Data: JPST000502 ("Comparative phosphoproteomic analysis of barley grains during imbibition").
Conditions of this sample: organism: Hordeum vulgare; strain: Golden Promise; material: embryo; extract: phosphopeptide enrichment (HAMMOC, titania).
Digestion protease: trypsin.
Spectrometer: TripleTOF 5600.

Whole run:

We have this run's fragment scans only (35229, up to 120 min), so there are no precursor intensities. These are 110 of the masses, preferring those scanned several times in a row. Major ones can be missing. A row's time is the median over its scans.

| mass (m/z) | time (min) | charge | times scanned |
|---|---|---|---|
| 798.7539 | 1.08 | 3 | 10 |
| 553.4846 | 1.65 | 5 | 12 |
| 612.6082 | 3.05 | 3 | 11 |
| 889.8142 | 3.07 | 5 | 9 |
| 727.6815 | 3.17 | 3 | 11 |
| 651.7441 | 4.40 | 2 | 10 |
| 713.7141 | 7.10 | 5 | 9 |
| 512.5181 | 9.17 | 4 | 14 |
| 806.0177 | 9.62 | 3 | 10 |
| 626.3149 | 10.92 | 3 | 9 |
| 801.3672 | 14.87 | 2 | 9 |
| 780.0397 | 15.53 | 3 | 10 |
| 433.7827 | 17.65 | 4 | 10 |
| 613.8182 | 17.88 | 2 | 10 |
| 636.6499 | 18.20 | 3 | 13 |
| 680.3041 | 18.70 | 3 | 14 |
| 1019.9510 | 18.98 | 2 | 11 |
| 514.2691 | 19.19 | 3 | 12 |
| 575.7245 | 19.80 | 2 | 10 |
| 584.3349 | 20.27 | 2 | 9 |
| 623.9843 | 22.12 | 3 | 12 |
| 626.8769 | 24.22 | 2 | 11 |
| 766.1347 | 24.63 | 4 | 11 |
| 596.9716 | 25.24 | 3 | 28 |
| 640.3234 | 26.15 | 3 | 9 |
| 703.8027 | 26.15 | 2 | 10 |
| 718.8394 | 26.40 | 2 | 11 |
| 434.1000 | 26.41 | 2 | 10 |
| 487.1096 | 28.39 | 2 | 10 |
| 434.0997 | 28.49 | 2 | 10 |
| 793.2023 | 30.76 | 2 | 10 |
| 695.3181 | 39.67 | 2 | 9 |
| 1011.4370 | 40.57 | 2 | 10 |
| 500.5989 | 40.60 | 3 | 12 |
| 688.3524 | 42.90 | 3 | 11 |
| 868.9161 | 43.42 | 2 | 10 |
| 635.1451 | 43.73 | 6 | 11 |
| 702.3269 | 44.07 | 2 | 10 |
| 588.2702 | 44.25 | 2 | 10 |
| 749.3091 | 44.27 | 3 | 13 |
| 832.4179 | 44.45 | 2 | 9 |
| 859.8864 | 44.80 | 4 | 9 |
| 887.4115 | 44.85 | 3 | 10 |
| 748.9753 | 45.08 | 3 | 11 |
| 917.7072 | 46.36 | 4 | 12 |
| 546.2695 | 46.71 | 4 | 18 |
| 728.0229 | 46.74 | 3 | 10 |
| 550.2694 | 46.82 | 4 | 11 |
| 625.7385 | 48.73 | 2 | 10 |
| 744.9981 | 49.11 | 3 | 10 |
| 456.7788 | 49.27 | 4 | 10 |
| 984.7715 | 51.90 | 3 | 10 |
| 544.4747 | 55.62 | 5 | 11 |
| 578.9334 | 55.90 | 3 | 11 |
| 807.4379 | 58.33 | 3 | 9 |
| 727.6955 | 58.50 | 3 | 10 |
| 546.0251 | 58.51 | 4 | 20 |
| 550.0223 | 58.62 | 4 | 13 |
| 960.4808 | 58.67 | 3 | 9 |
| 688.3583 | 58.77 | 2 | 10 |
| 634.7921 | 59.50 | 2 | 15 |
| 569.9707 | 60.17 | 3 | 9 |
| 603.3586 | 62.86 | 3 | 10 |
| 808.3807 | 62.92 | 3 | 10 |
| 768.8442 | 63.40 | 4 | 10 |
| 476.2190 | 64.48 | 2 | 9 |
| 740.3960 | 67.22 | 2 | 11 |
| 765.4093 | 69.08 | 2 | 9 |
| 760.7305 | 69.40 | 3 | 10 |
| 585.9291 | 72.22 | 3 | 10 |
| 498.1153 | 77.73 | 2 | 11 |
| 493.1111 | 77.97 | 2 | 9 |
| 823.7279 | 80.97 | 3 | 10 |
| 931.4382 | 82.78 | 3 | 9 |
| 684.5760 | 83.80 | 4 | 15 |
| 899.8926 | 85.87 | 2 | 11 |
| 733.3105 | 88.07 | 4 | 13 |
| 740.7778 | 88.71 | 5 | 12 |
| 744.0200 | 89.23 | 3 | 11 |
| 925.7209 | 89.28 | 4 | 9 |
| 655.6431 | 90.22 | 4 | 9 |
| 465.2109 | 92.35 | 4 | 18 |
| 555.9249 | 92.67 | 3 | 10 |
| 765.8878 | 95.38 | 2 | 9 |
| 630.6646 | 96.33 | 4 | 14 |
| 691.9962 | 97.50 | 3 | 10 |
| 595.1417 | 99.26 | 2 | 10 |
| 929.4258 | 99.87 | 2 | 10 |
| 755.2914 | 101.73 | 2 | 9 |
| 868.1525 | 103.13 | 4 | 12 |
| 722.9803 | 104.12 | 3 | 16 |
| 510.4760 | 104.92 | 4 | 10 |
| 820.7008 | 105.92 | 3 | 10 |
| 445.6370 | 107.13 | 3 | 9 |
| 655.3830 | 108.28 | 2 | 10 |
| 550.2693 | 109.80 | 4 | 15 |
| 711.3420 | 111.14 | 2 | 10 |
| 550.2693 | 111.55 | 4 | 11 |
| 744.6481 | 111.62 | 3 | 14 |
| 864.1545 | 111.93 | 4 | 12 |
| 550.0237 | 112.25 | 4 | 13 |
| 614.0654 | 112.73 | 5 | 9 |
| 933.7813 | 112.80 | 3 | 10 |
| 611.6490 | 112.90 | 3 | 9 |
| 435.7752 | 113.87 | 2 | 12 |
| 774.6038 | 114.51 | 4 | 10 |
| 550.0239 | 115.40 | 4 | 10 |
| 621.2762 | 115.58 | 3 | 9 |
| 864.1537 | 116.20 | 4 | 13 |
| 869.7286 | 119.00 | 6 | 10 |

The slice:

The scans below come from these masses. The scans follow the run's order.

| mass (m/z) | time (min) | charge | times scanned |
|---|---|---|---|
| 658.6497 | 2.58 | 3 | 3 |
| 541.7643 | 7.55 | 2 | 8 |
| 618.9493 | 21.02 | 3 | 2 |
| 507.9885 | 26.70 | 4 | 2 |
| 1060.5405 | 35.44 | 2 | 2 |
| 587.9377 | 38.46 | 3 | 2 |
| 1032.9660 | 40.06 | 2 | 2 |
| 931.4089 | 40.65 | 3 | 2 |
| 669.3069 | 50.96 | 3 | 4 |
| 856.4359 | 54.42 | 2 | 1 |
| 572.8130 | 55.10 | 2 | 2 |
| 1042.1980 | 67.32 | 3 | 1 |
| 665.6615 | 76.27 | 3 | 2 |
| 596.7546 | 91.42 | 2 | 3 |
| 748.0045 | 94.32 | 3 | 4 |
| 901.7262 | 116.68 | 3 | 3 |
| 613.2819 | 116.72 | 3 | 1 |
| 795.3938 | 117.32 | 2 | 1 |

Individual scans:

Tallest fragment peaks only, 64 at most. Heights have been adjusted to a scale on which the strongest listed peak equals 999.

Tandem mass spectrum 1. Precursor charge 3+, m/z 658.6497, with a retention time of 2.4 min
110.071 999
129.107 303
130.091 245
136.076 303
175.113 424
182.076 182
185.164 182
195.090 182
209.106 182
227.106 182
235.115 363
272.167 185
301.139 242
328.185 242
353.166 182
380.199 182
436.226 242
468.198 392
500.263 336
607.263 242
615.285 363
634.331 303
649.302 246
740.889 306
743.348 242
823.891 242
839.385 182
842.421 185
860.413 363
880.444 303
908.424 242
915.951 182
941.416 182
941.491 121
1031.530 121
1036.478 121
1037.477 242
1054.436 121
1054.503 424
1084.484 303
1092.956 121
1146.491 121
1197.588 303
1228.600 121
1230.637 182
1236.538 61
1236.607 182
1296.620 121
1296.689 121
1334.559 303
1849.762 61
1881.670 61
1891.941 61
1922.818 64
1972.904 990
Peptide: AAALSPKLS[+79.9663]PDVQDNNPR as its M+1 isotope
Estimated confidence: moderate, 80%
Not ruled out: AAALS[+79.9663]PKLSPDVQDNNPR as its M+1 isotope (very low, 10%)
Fragment matches for the leading candidate: 1054.50 y9, 615.29 y5, 500.26 y4, 880.44 y15++, 1334.56 y11, 743.35 y6, 823.89 y14++, 1037.48 y9-NH3, 272.17 y2, 842.42 y7, 915.95 y16++, 1230.64 b12, 1236.61 y11-H3PO4, 1036.48 y9-H2O

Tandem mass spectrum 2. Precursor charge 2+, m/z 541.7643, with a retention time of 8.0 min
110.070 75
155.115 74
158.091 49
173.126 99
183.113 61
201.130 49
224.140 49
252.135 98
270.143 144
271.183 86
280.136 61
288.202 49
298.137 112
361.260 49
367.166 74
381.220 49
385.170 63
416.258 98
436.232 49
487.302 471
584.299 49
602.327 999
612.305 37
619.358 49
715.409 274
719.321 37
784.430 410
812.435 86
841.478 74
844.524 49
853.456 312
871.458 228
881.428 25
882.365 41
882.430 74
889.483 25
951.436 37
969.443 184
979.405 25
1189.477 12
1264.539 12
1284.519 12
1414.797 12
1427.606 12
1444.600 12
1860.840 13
Peptide: LSS[+79.9663]IDAQLR
Estimated confidence: moderate, 75%
Not ruled out: LS[+79.9663]SIDAQLR (very low, 20%)
Fragment matches for the leading candidate: 602.33 y5, 487.30 y4, 784.43 y7-H3PO4, 715.41 y6, 871.46 y8-H3PO4, 969.44 y8, 270.14 b3-H3PO4, 173.13 a2, 416.26 y3, 183.11 b2-H2O, 158.09 y1-NH3, 288.20 y2, 436.23 y8-H3PO4++, 951.44 y8-H2O

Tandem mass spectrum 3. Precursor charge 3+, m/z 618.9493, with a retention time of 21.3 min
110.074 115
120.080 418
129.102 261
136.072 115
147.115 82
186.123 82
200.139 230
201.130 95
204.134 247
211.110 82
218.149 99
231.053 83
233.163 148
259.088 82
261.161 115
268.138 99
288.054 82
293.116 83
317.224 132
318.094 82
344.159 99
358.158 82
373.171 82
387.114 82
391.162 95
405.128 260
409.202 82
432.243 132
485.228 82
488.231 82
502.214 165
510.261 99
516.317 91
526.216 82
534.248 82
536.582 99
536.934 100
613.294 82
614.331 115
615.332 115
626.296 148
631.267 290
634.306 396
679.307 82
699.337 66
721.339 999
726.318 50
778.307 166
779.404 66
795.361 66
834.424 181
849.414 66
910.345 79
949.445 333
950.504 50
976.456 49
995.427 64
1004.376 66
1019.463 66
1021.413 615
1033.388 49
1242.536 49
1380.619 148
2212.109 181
Peptide: DKEEEFQDLSSDDIGK
Estimated confidence: very high, 99%
Fragment matches: 721.34 y7, 1021.41 b8, 120.08 immonium F, 634.31 y6, 949.45 y9, 631.27 b5, 129.10 y1-H2O, 405.13 int(SSDD), 204.13 y2, 834.42 y8, 502.21 b4, 317.22 y3, 432.24 y4, 391.16 int(FQD), 147.12 y1, 186.12 y2-H2O, 318.09 int(SDD), 373.17 b3, 409.20 y8-NH3++, 1004.38 b8-NH3

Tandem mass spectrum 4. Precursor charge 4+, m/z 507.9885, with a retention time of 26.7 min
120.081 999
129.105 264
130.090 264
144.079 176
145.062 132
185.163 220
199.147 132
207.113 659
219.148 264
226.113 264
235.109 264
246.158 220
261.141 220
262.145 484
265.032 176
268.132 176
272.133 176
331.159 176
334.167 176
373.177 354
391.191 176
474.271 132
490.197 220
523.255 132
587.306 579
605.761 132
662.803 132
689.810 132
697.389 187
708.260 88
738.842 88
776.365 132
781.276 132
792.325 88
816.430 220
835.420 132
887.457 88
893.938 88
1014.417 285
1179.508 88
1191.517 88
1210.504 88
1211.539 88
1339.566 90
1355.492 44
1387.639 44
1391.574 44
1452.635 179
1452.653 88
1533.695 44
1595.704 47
Peptide: GSVSFVIDC[+305.0682]TKPVEDK
Estimated confidence: low, 40%
Not ruled out: another sequence or form (low, 60%)
Fragment matches: 120.08 immonium F, 587.31 y5, 373.18 y3-H2O, 816.43 y7, 697.39 y6-H2O, 1452.64 y10, 331.16 b4, 145.06 b2, 776.37 y11++, 1339.57 y9, 1533.70 y11-H2O

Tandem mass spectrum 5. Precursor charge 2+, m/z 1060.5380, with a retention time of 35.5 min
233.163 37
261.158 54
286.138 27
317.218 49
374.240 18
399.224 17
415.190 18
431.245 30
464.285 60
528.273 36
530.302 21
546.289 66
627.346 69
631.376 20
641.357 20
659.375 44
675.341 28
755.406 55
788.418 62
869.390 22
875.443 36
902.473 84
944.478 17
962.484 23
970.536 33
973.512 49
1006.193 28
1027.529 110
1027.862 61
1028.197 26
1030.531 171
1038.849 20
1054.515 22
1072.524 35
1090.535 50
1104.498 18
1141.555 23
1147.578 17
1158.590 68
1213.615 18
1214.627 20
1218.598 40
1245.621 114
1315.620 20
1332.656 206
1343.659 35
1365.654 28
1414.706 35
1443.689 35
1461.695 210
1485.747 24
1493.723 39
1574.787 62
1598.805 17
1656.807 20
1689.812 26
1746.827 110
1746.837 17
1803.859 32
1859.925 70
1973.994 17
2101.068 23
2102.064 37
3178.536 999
Peptide: FLIGDIESSQGAFQYFGLK
Estimated confidence: very high, 99%
Fragment matches: 1461.70 y13, 1332.66 y12, 1030.53 y9, 1245.62 y11, 902.47 y7, 1859.93 y17, 627.35 y5, 1158.59 y10, 546.29 b5, 1574.79 y14, 788.42 b7, 464.29 y4, 755.41 y6, 261.16 b2, 1090.54 b10, 973.51 y8, 317.22 y3, 659.38 b6, 1218.60 b12, 1493.72 b14, 233.16 a2, 528.27 b5-H2O, 875.44 b8, 1443.69 y13-H2O, 1072.52 b10-H2O, 1803.86 b16, 1365.65 b13, 286.14 int(IGD), 1689.81 y15, 1141.56 y10-NH3, 962.48 b9, 631.38 a6, 1315.62 y12-NH3, 641.36 b6-H2O, 1656.81 b15, 374.24 b3, 399.22 int(LIGD), 1147.58 b11, 944.48 b9-H2O, 1746.84 y16

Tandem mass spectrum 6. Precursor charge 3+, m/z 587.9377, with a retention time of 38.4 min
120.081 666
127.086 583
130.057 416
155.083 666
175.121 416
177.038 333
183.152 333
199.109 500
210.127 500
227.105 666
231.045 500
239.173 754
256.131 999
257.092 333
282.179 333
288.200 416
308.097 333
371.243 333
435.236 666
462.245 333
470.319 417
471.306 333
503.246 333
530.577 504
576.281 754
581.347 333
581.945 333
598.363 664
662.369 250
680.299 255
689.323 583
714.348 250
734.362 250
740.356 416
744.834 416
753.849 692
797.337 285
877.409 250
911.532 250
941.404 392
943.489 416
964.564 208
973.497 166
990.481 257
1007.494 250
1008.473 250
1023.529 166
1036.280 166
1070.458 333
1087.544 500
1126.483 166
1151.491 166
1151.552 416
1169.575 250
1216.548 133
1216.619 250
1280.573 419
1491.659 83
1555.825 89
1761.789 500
Peptide: GPTPEPLC[+305.0682]QVM[+15.9949]LR
Estimated confidence: high, 90%
Fragment matches: 256.13 b3, 753.85 y10++, 155.08 b2, 435.24 y3, 127.09 a2, 1280.57 y8, 175.12 y1, 288.20 y2, 744.83 y10-H2O++, 1070.46 y6, 371.24 y3-CH4SO, 581.95 precursor-H2O+++, 662.37 y5

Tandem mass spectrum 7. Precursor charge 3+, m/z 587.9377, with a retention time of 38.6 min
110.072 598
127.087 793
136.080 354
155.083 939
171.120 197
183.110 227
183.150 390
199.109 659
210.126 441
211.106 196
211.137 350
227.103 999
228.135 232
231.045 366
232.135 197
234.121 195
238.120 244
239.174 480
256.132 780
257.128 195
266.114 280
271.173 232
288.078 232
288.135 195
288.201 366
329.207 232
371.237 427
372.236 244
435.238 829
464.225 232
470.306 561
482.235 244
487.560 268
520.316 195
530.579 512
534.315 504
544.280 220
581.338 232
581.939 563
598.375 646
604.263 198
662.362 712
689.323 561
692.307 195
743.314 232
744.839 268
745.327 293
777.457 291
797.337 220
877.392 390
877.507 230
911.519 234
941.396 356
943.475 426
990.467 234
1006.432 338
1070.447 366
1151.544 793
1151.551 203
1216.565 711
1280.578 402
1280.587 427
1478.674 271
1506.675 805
The same precursor as scan 6 and at about the same time. The peaks in common include scan 6's b2, b3, y2, y3, y5, y6 and y8.
Peptide: GPTPEPLC[+305.0682]QVM[+15.9949]LR
Estimated confidence: high, 90%
Fragment matches: 155.08 b2, 435.24 y3, 1506.68 y10, 127.09 a2, 256.13 b3, 662.36 y5, 581.94 precursor-H2O+++, 470.31 y4-CH4SO, 534.32 y4, 371.24 y3-CH4SO, 1280.58 y8, 288.20 y2, 1070.45 y6, 745.33 y10-NH3++, 744.84 y10-H2O++, 238.12 b3-H2O, 228.14 a3, 271.17 y2-NH3

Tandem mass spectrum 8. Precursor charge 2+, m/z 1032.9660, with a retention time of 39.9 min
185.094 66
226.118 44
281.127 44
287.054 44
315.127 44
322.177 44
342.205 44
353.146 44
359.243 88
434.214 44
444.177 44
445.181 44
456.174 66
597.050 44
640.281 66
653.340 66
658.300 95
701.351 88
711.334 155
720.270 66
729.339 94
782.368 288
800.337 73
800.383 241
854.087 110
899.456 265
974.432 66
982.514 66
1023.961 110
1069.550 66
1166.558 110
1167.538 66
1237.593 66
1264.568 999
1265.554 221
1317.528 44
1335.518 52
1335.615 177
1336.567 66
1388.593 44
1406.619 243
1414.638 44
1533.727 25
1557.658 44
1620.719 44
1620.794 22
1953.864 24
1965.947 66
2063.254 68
Peptide: AGGEETLAAPST[+79.9663]PADAADALR as its M+1 isotope
Estimated confidence: moderate, 80%
Not ruled out: AGGEETLAAPS[+79.9663]TPADAADALR as its M+1 isotope (very low, 5%)
Fragment matches for the leading candidate: 1264.57 y12, 782.37 b9-H2O, 899.46 y9, 1406.62 y14, 800.38 b9, 1335.62 y13, 711.33 b8-H2O, 1023.96 precursor-NH3++, 1166.56 y12-H3PO4, 658.30 b7, 729.34 b8, 359.24 y3, 701.35 a8, 185.09 int(PS), 640.28 b7-H2O, 982.51 y10-H3PO4, 1069.55 y11-H3PO4, 1237.59 y13-H3PO4, 315.13 b4, 444.18 b5, 1388.59 y14-H2O, 1620.79 y16

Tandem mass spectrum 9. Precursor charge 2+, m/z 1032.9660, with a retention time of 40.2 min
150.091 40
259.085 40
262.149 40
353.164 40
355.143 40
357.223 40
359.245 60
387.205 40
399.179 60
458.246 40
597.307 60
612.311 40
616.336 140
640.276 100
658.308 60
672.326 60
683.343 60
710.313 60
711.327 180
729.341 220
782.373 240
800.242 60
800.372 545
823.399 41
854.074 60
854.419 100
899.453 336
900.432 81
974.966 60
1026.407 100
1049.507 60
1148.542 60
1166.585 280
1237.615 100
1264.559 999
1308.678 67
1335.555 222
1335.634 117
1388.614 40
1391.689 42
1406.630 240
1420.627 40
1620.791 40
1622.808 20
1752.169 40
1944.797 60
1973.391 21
Peptide: AGGEETLAAPST[+79.9663]PADAADALR as its M+1 isotope
Estimated confidence: moderate, 70%
Not ruled out: AGGEETLAAPS[+79.9663]TPADAADALR as its M+1 isotope (very low, 20%)
Fragment matches for the leading candidate: 1264.56 y12, 800.37 b9, 899.45 y9, 1166.59 y12-H3PO4, 782.37 b9-H2O, 1406.63 y14, 729.34 b8, 711.33 b8-H2O, 616.34 y6, 1237.62 y13-H3PO4, 1308.68 y14-H3PO4, 658.31 b7, 359.25 y3, 1388.61 y14-H2O, 1620.79 y16

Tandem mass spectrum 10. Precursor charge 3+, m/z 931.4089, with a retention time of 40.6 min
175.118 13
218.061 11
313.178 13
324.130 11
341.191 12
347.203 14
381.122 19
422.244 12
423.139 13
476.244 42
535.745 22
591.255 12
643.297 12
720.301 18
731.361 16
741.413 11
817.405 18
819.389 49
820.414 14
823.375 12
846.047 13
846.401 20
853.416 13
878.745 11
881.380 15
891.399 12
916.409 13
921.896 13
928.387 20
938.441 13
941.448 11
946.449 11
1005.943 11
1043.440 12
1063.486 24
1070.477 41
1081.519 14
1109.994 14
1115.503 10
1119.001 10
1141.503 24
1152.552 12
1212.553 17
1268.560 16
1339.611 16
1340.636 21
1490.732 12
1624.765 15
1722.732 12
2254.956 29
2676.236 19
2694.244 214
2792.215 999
Peptide: TGS[+79.9663]LVEDEARANEQAAHNVEDETAR
Estimated confidence: low, 60%
Not ruled out: T[+79.9663]GSLVEDEARANEQAAHNVEDETAR (very low, 30%)
Fragment matches for the leading candidate: 2792.22 precursor, 819.39 y7, 476.24 y4, 1070.48 y9, 2254.96 y20, 1063.49 y19++, 1141.50 y10, 535.75 y9++, 1340.64 y12, 1212.55 y11, 1624.77 b16-H3PO4, 1109.99 b21-H3PO4++, 347.20 y3, 916.41 y8-NH3, 938.44 b18-H3PO4++, 175.12 y1, 921.90 b17-NH3++, 1722.73 b16, 941.45 y17++, 1119.00 y20-H2O++

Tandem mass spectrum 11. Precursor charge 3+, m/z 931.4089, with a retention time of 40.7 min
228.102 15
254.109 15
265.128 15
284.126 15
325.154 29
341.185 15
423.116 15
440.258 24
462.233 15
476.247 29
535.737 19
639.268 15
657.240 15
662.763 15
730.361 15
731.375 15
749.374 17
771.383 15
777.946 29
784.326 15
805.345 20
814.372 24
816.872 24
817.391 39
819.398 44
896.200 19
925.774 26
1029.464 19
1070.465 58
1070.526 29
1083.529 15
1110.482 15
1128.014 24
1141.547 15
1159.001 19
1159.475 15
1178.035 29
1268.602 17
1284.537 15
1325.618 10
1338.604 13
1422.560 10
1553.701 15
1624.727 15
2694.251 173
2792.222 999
Peptide: TGS[+79.9663]LVEDEARANEQAAHNVEDETAR
Estimated confidence: moderate, 80%
Not ruled out: T[+79.9663]GSLVEDEARANEQAAHNVEDETAR (very low, 10%)
Fragment matches for the leading candidate: 2792.22 precursor, 1070.47 y9, 819.40 y7, 476.25 y4, 440.26 b5-H3PO4, 1128.01 y20++, 535.74 y9++, 1159.00 b21++, 1268.60 y23-H3PO4++, 1141.55 y10, 228.10 b3-H3PO4, 341.19 b4-H3PO4, 1553.70 b15-H3PO4, 1624.73 b16-H3PO4

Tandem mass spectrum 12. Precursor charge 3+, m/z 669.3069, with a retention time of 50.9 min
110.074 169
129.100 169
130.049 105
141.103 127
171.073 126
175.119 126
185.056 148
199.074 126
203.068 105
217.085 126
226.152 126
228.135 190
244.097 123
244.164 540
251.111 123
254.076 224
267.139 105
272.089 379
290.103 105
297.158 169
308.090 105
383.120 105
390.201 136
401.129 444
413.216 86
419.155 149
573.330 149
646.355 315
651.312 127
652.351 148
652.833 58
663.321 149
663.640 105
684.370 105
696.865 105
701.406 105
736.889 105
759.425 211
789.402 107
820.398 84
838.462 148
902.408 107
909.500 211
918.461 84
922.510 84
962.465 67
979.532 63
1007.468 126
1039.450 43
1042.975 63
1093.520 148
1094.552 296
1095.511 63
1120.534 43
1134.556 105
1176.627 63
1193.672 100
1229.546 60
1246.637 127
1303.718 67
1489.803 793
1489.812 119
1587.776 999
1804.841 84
Peptide: DSSEPAQNGLAHQFS[+79.9663]LPK
Estimated confidence: very high, 99%
Fragment matches: 1587.78 y14, 1489.80 y14-H3PO4, 244.16 y2, 401.13 b4-H2O, 272.09 b3-H2O, 909.50 y8-H3PO4, 110.07 immonium H, 573.33 y5-H3PO4, 185.06 b2-H2O, 838.46 y7-H3PO4, 226.15 y2-H2O, 1007.47 y8, 902.41 y16++, 203.07 b2, 290.10 b3, 663.64 precursor-NH3+++, 696.87 y13-H3PO4++, 701.41 y6-H3PO4, 413.22 int(QNGL), 1120.53 y9

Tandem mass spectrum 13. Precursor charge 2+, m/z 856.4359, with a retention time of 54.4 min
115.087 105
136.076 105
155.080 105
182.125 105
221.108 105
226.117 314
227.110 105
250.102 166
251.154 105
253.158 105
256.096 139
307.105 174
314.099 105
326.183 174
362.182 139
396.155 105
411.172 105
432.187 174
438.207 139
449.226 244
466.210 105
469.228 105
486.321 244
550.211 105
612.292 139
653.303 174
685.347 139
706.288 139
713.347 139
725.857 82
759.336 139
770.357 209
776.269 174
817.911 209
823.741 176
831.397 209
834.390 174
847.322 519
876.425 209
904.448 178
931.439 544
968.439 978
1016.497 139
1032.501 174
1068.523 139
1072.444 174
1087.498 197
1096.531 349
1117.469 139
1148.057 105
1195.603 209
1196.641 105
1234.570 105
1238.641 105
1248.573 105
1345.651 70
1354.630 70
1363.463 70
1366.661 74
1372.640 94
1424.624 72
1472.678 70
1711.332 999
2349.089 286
Peptide: no confident match

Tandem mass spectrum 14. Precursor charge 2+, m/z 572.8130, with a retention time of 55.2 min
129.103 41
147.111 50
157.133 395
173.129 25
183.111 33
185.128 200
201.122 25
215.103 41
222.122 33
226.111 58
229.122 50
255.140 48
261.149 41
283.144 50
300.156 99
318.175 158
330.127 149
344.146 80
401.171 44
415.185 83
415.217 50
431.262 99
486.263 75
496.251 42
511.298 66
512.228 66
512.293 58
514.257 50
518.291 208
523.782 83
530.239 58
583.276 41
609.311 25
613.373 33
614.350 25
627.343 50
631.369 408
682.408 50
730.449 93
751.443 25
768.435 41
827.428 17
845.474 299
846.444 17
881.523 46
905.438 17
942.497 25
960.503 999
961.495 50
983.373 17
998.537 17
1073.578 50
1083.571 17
Peptide: ALDDVLSLGNK
Estimated confidence: very high, 99%
Fragment matches: 960.50 y9, 631.37 y6, 157.13 a2, 845.47 y8, 518.29 y5, 185.13 b2, 318.18 y3, 300.16 b3, 431.26 y4, 730.45 y7, 415.19 b4, 344.15 int(LDD), 415.22 int(DVLS), 147.11 y1, 514.26 b5, 627.34 b6, 1073.58 y10, 215.10 int(DV), 129.10 y1-H2O, 613.37 y6-H2O, 942.50 y9-H2O, 173.13 int(LS-CO), 201.12 int(LS), 614.35 y6-NH3

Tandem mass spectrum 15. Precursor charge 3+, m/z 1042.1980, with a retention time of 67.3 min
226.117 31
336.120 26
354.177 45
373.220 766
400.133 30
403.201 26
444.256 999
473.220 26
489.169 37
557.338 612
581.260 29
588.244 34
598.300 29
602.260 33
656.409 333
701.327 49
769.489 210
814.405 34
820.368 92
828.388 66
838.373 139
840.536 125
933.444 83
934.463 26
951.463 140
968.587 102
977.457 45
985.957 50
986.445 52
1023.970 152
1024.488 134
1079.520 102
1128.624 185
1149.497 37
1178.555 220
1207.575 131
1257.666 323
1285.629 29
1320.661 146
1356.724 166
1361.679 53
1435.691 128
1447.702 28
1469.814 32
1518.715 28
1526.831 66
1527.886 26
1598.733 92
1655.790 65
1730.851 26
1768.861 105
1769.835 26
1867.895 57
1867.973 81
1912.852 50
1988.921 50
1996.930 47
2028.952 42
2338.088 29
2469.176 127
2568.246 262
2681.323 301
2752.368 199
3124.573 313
Peptide: TATFC[+57.0215]SGILQQLDYGLVEC[+57.0215]QALVLAPTR
Estimated confidence: very high, 98%
Fragment matches: 444.26 y4, 373.22 y3, 557.34 y5, 656.41 y6, 1257.67 y11, 3124.57 precursor, 2681.32 b24, 2568.25 b23, 769.49 y7, 2752.37 b25, 1128.62 y10, 1356.72 y12, 1320.66 b12, 951.46 b9, 838.37 b8, 1207.58 b11, 1435.69 b13, 2469.18 b22, 840.54 y8, 1768.86 b16, 1079.52 b10, 968.59 y9, 820.37 b8-H2O, 1598.73 b14, 933.44 b9-H2O, 1526.83 y14, 1655.79 b15, 1867.90 b17, 1469.81 y13, 2338.09 b21-H2O, 473.22 int(C[+57.0215]QAL), 336.12 int(DYG), 403.20 b4-H2O

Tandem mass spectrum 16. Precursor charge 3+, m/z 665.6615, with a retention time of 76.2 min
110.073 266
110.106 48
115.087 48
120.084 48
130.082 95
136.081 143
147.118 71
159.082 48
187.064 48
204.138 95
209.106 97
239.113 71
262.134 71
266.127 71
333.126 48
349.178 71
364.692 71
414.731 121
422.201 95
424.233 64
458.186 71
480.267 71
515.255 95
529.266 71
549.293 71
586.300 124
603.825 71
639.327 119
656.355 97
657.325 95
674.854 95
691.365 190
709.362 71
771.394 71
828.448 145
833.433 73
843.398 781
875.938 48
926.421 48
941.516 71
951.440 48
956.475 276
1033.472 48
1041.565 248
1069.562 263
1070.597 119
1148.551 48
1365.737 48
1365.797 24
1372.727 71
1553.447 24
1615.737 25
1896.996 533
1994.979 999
Peptide: GRTAEAAADLLHAAS[+79.9663]LYGK
Estimated confidence: very high, 99%
Fragment matches: 1994.98 precursor, 843.40 b9, 956.48 b10, 110.07 immonium H, 1069.56 b11, 691.37 y7-H3PO4, 828.45 y8-H3PO4, 586.30 b6, 639.33 b13++, 209.11 int(HA), 656.36 y13-H3PO4++, 204.14 y2, 422.20 b9++, 515.26 b5, 657.33 b7, 674.85 b14++, 364.69 b8++, 549.29 y5-H3PO4, 603.83 b12++, 709.36 b15-H3PO4++, 941.52 y9-H3PO4, 875.94 b18-H3PO4++, 926.42 y8

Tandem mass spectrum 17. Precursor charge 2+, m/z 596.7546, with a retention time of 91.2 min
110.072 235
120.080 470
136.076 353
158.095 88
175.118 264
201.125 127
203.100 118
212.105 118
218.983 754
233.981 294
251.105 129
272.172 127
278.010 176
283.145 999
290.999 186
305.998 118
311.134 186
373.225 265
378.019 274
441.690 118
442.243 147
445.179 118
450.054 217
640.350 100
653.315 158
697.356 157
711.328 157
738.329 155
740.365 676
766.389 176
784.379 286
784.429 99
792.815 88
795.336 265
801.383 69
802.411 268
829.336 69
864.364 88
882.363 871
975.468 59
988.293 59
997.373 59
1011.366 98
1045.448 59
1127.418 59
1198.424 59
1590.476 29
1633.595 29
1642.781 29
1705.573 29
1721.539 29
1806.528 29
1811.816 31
Peptide: FYSGPTS[+79.9663]PTR
Estimated confidence: very high, 98%
Fragment matches: 283.15 a2, 882.36 y8, 120.08 immonium F, 136.08 immonium Y, 784.38 y8-H3PO4, 795.34 y7, 373.23 y3, 175.12 y1, 311.13 b2, 697.36 y7-H3PO4, 738.33 y6, 442.24 y4-H3PO4, 251.11 int(YS), 441.69 y8++, 640.35 y6-H3PO4, 158.10 y1-NH3, 864.36 y8-H2O, 1045.45 y9

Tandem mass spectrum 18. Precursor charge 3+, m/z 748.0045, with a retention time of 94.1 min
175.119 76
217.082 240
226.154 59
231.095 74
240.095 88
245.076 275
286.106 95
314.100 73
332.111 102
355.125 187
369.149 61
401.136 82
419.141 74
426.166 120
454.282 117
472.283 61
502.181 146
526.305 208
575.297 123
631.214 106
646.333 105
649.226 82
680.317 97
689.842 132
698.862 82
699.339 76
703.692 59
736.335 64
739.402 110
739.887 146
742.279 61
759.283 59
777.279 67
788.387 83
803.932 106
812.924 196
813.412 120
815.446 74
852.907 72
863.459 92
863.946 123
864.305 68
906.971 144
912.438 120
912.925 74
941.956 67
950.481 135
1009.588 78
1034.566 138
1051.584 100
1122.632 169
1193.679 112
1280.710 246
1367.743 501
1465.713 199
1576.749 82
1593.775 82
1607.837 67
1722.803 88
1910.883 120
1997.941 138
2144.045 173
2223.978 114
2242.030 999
Peptide: DESSTEQSSAAPTGS[+79.9663]VRPLSR
Estimated confidence: low, 45%
Not ruled out: DESSTEQSSAAPT[+79.9663]GSVRPLSR (very low, 35%); DESSTEQSSAAPTGSVRPLS[+79.9663]R (very low, 20%)
Fragment matches for the leading candidate: 1367.74 y14-H3PO4, 245.08 b2, 1280.71 y13-H3PO4, 217.08 a2, 526.31 y10-H3PO4++, 1465.71 y14, 812.92 y16-H3PO4++, 1122.63 y11-H3PO4, 502.18 b5-H2O, 906.97 y18-H3PO4++, 1997.94 y19, 950.48 y19-H3PO4++, 689.84 y13++, 575.30 y10++, 1910.88 y18, 912.44 y17++, 454.28 y4-H2O, 1193.68 y12-H3PO4, 631.21 b6-H2O, 646.33 y12++, 332.11 b3, 1051.58 y10-H3PO4, 863.46 y17-H3PO4++, 1722.80 y16, 788.39 y15-H2O++, 649.23 b6, 1576.75 y15-NH3, 401.14 b4-H2O, 1593.78 y15, 175.12 y1, 231.10 int(TE), 419.14 b4, 314.10 b3-H2O, 852.91 y16-H2O++, 864.31 b8, 777.28 b7, 941.96 b19-H3PO4++, 472.28 y4, 759.28 b7-H2O

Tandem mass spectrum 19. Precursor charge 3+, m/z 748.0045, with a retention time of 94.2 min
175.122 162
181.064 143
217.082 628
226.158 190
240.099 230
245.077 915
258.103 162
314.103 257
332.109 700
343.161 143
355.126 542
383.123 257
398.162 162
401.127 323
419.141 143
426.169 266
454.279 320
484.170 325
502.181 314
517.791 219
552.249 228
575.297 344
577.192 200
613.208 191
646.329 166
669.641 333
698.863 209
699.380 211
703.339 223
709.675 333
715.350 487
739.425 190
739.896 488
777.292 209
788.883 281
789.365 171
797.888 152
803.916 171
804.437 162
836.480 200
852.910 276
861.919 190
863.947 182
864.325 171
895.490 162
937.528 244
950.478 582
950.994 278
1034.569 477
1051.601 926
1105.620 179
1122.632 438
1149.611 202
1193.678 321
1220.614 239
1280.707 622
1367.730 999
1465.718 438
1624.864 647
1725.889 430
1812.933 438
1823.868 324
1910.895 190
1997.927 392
Peptide: DESSTEQSSAAPTGSVRPLS[+79.9663]R
Estimated confidence: high, 95%
Fragment matches: 1367.73 y14-H3PO4, 1051.60 y10-H3PO4, 245.08 b2, 332.11 b3, 1624.86 y16-H3PO4, 217.08 a2, 1280.71 y13-H3PO4, 950.48 y19-H3PO4++, 715.35 precursor-H3PO4+++, 1122.63 y11-H3PO4, 1465.72 y14, 1812.93 y18-H3PO4, 1725.89 y17-H3PO4, 1997.93 y19, 575.30 y10++, 1823.87 y17, 401.13 b4-H2O, 1193.68 y12-H3PO4, 454.28 y4-H3PO4, 502.18 b5-H2O, 788.88 y15-NH3++, 852.91 y16-H2O++, 314.10 b3-H2O, 1220.61 y11, 552.25 y4, 777.29 b7, 861.92 y16++, 1910.90 y18, 864.33 b8, 646.33 y12++, 175.12 y1, 343.16 int(PTGS), 419.14 b4

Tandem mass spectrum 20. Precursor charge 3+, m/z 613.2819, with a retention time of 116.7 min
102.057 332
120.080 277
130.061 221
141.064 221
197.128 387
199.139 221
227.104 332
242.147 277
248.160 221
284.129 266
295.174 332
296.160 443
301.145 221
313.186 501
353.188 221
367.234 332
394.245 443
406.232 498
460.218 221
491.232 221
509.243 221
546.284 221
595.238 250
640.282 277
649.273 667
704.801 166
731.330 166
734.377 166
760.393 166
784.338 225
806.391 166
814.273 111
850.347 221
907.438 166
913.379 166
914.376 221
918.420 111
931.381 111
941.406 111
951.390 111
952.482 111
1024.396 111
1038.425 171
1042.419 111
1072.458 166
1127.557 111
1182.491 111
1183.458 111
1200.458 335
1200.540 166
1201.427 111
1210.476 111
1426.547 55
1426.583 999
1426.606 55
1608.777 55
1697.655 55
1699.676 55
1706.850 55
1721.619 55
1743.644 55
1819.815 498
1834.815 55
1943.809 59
Peptide: QLAVPEGTEVC[+305.0682]GTTK
Estimated confidence: very low, 25%
Not ruled out: another sequence or form (moderate, 75%)
Fragment matches: 1426.58 y11, 313.19 b3, 406.23 y4, 296.16 b3-NH3, 394.25 b4-H2O, 295.17 b3-H2O, 242.15 b2, 248.16 y2, 704.80 y11-H2O++, 907.44 b9-H2O, 913.38 y6, 1024.40 y7-H2O, 1042.42 y7, 1182.49 y9-H2O, 1183.46 y9-NH3

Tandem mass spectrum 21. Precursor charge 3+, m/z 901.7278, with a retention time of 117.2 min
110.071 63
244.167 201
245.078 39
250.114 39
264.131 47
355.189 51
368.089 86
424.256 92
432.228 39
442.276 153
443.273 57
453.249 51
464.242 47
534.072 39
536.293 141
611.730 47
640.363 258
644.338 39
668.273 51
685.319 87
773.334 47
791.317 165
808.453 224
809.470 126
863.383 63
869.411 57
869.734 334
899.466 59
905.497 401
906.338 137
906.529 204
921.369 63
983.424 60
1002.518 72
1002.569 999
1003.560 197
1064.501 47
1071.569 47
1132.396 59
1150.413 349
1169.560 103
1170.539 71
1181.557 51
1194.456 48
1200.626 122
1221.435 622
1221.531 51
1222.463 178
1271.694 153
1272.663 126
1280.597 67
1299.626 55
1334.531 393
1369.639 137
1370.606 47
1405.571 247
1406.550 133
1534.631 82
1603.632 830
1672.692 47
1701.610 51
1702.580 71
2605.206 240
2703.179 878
Peptide: SRSEESDDEDAIAES[+79.9663]PPPAPTPTPK
Estimated confidence: very high, 99%
Fragment matches: 1002.57 y10, 2703.18 precursor, 1603.63 b15-H3PO4, 1221.44 b11, 905.50 y9, 1334.53 b12, 1150.41 b10, 640.36 y6, 1405.57 b13, 808.45 y8, 244.17 y2, 791.32 b7, 536.29 y11-H3PO4++, 906.34 b8, 1369.64 y13, 1200.63 y12-H3PO4, 1169.56 y11, 424.26 y4-H2O, 685.32 y13++, 1534.63 b14, 1280.60 y12-H2O, 983.42 b19-H3PO4++, 1132.40 b10-H2O, 1701.61 b15, 1221.53 y23-H2O++, 1071.57 y11-H3PO4, 245.08 int(DE)

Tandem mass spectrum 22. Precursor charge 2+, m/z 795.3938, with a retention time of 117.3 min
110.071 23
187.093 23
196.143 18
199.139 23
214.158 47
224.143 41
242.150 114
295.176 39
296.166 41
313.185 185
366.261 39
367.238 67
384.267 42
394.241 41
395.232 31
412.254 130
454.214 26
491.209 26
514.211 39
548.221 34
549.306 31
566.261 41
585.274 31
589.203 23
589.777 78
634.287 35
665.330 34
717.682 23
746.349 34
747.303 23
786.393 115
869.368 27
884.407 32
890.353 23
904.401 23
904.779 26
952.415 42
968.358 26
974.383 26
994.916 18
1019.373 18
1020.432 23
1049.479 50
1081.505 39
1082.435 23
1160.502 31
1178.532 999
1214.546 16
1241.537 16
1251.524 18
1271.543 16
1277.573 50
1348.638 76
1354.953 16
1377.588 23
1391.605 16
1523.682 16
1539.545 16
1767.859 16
Peptide: QLAVPEGTEVC[+57.0215]GTTK
Estimated confidence: high, 90%
Fragment matches: 1178.53 y11, 313.19 b3, 412.25 b4, 786.39 precursor-H2O++, 242.15 b2, 589.78 y11++, 1348.64 y13, 214.16 a2, 224.14 b2-H2O, 394.24 b4-H2O, 566.26 y5, 295.18 b3-H2O, 514.21 int(PEGTE), 665.33 y6, 395.23 b4-NH3

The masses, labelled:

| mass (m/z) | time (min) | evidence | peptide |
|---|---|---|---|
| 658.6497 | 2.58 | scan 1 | AAALSPKLS[+79.9663]PDVQDNNPR as its M+1 isotope (site uncertain) |
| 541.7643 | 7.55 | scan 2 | LSS[+79.9663]IDAQLR (site uncertain) |
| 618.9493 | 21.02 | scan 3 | DKEEEFQDLSSDDIGK |
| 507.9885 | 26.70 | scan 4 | GSVSFVIDC[+305.0682]TKPVEDK (only a guess) |
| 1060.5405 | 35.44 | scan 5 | FLIGDIESSQGAFQYFGLK |
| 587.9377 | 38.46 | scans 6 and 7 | GPTPEPLC[+305.0682]QVM[+15.9949]LR |
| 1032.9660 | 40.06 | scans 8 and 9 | AGGEETLAAPST[+79.9663]PADAADALR as its M+1 isotope (site uncertain) |
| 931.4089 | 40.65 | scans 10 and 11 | TGS[+79.9663]LVEDEARANEQAAHNVEDETAR (site uncertain) |
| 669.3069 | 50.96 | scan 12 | DSSEPAQNGLAHQFS[+79.9663]LPK |
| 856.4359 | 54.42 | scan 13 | not assigned |
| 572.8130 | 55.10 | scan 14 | ALDDVLSLGNK |
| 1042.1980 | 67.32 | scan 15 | TATFC[+57.0215]SGILQQLDYGLVEC[+57.0215]QALVLAPTR |
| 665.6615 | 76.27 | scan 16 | GRTAEAAADLLHAAS[+79.9663]LYGK |
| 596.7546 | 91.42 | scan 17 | FYSGPTS[+79.9663]PTR |
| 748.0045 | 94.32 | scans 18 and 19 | DESSTEQSSAAPTGSVRPLS[+79.9663]R |
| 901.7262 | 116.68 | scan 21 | SRSEESDDEDAIAES[+79.9663]PPPAPTPTPK |
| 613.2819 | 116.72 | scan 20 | QLAVPEGTEVC[+305.0682]GTTK (only a guess) |
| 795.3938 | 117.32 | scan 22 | QLAVPEGTEVC[+57.0215]GTTK |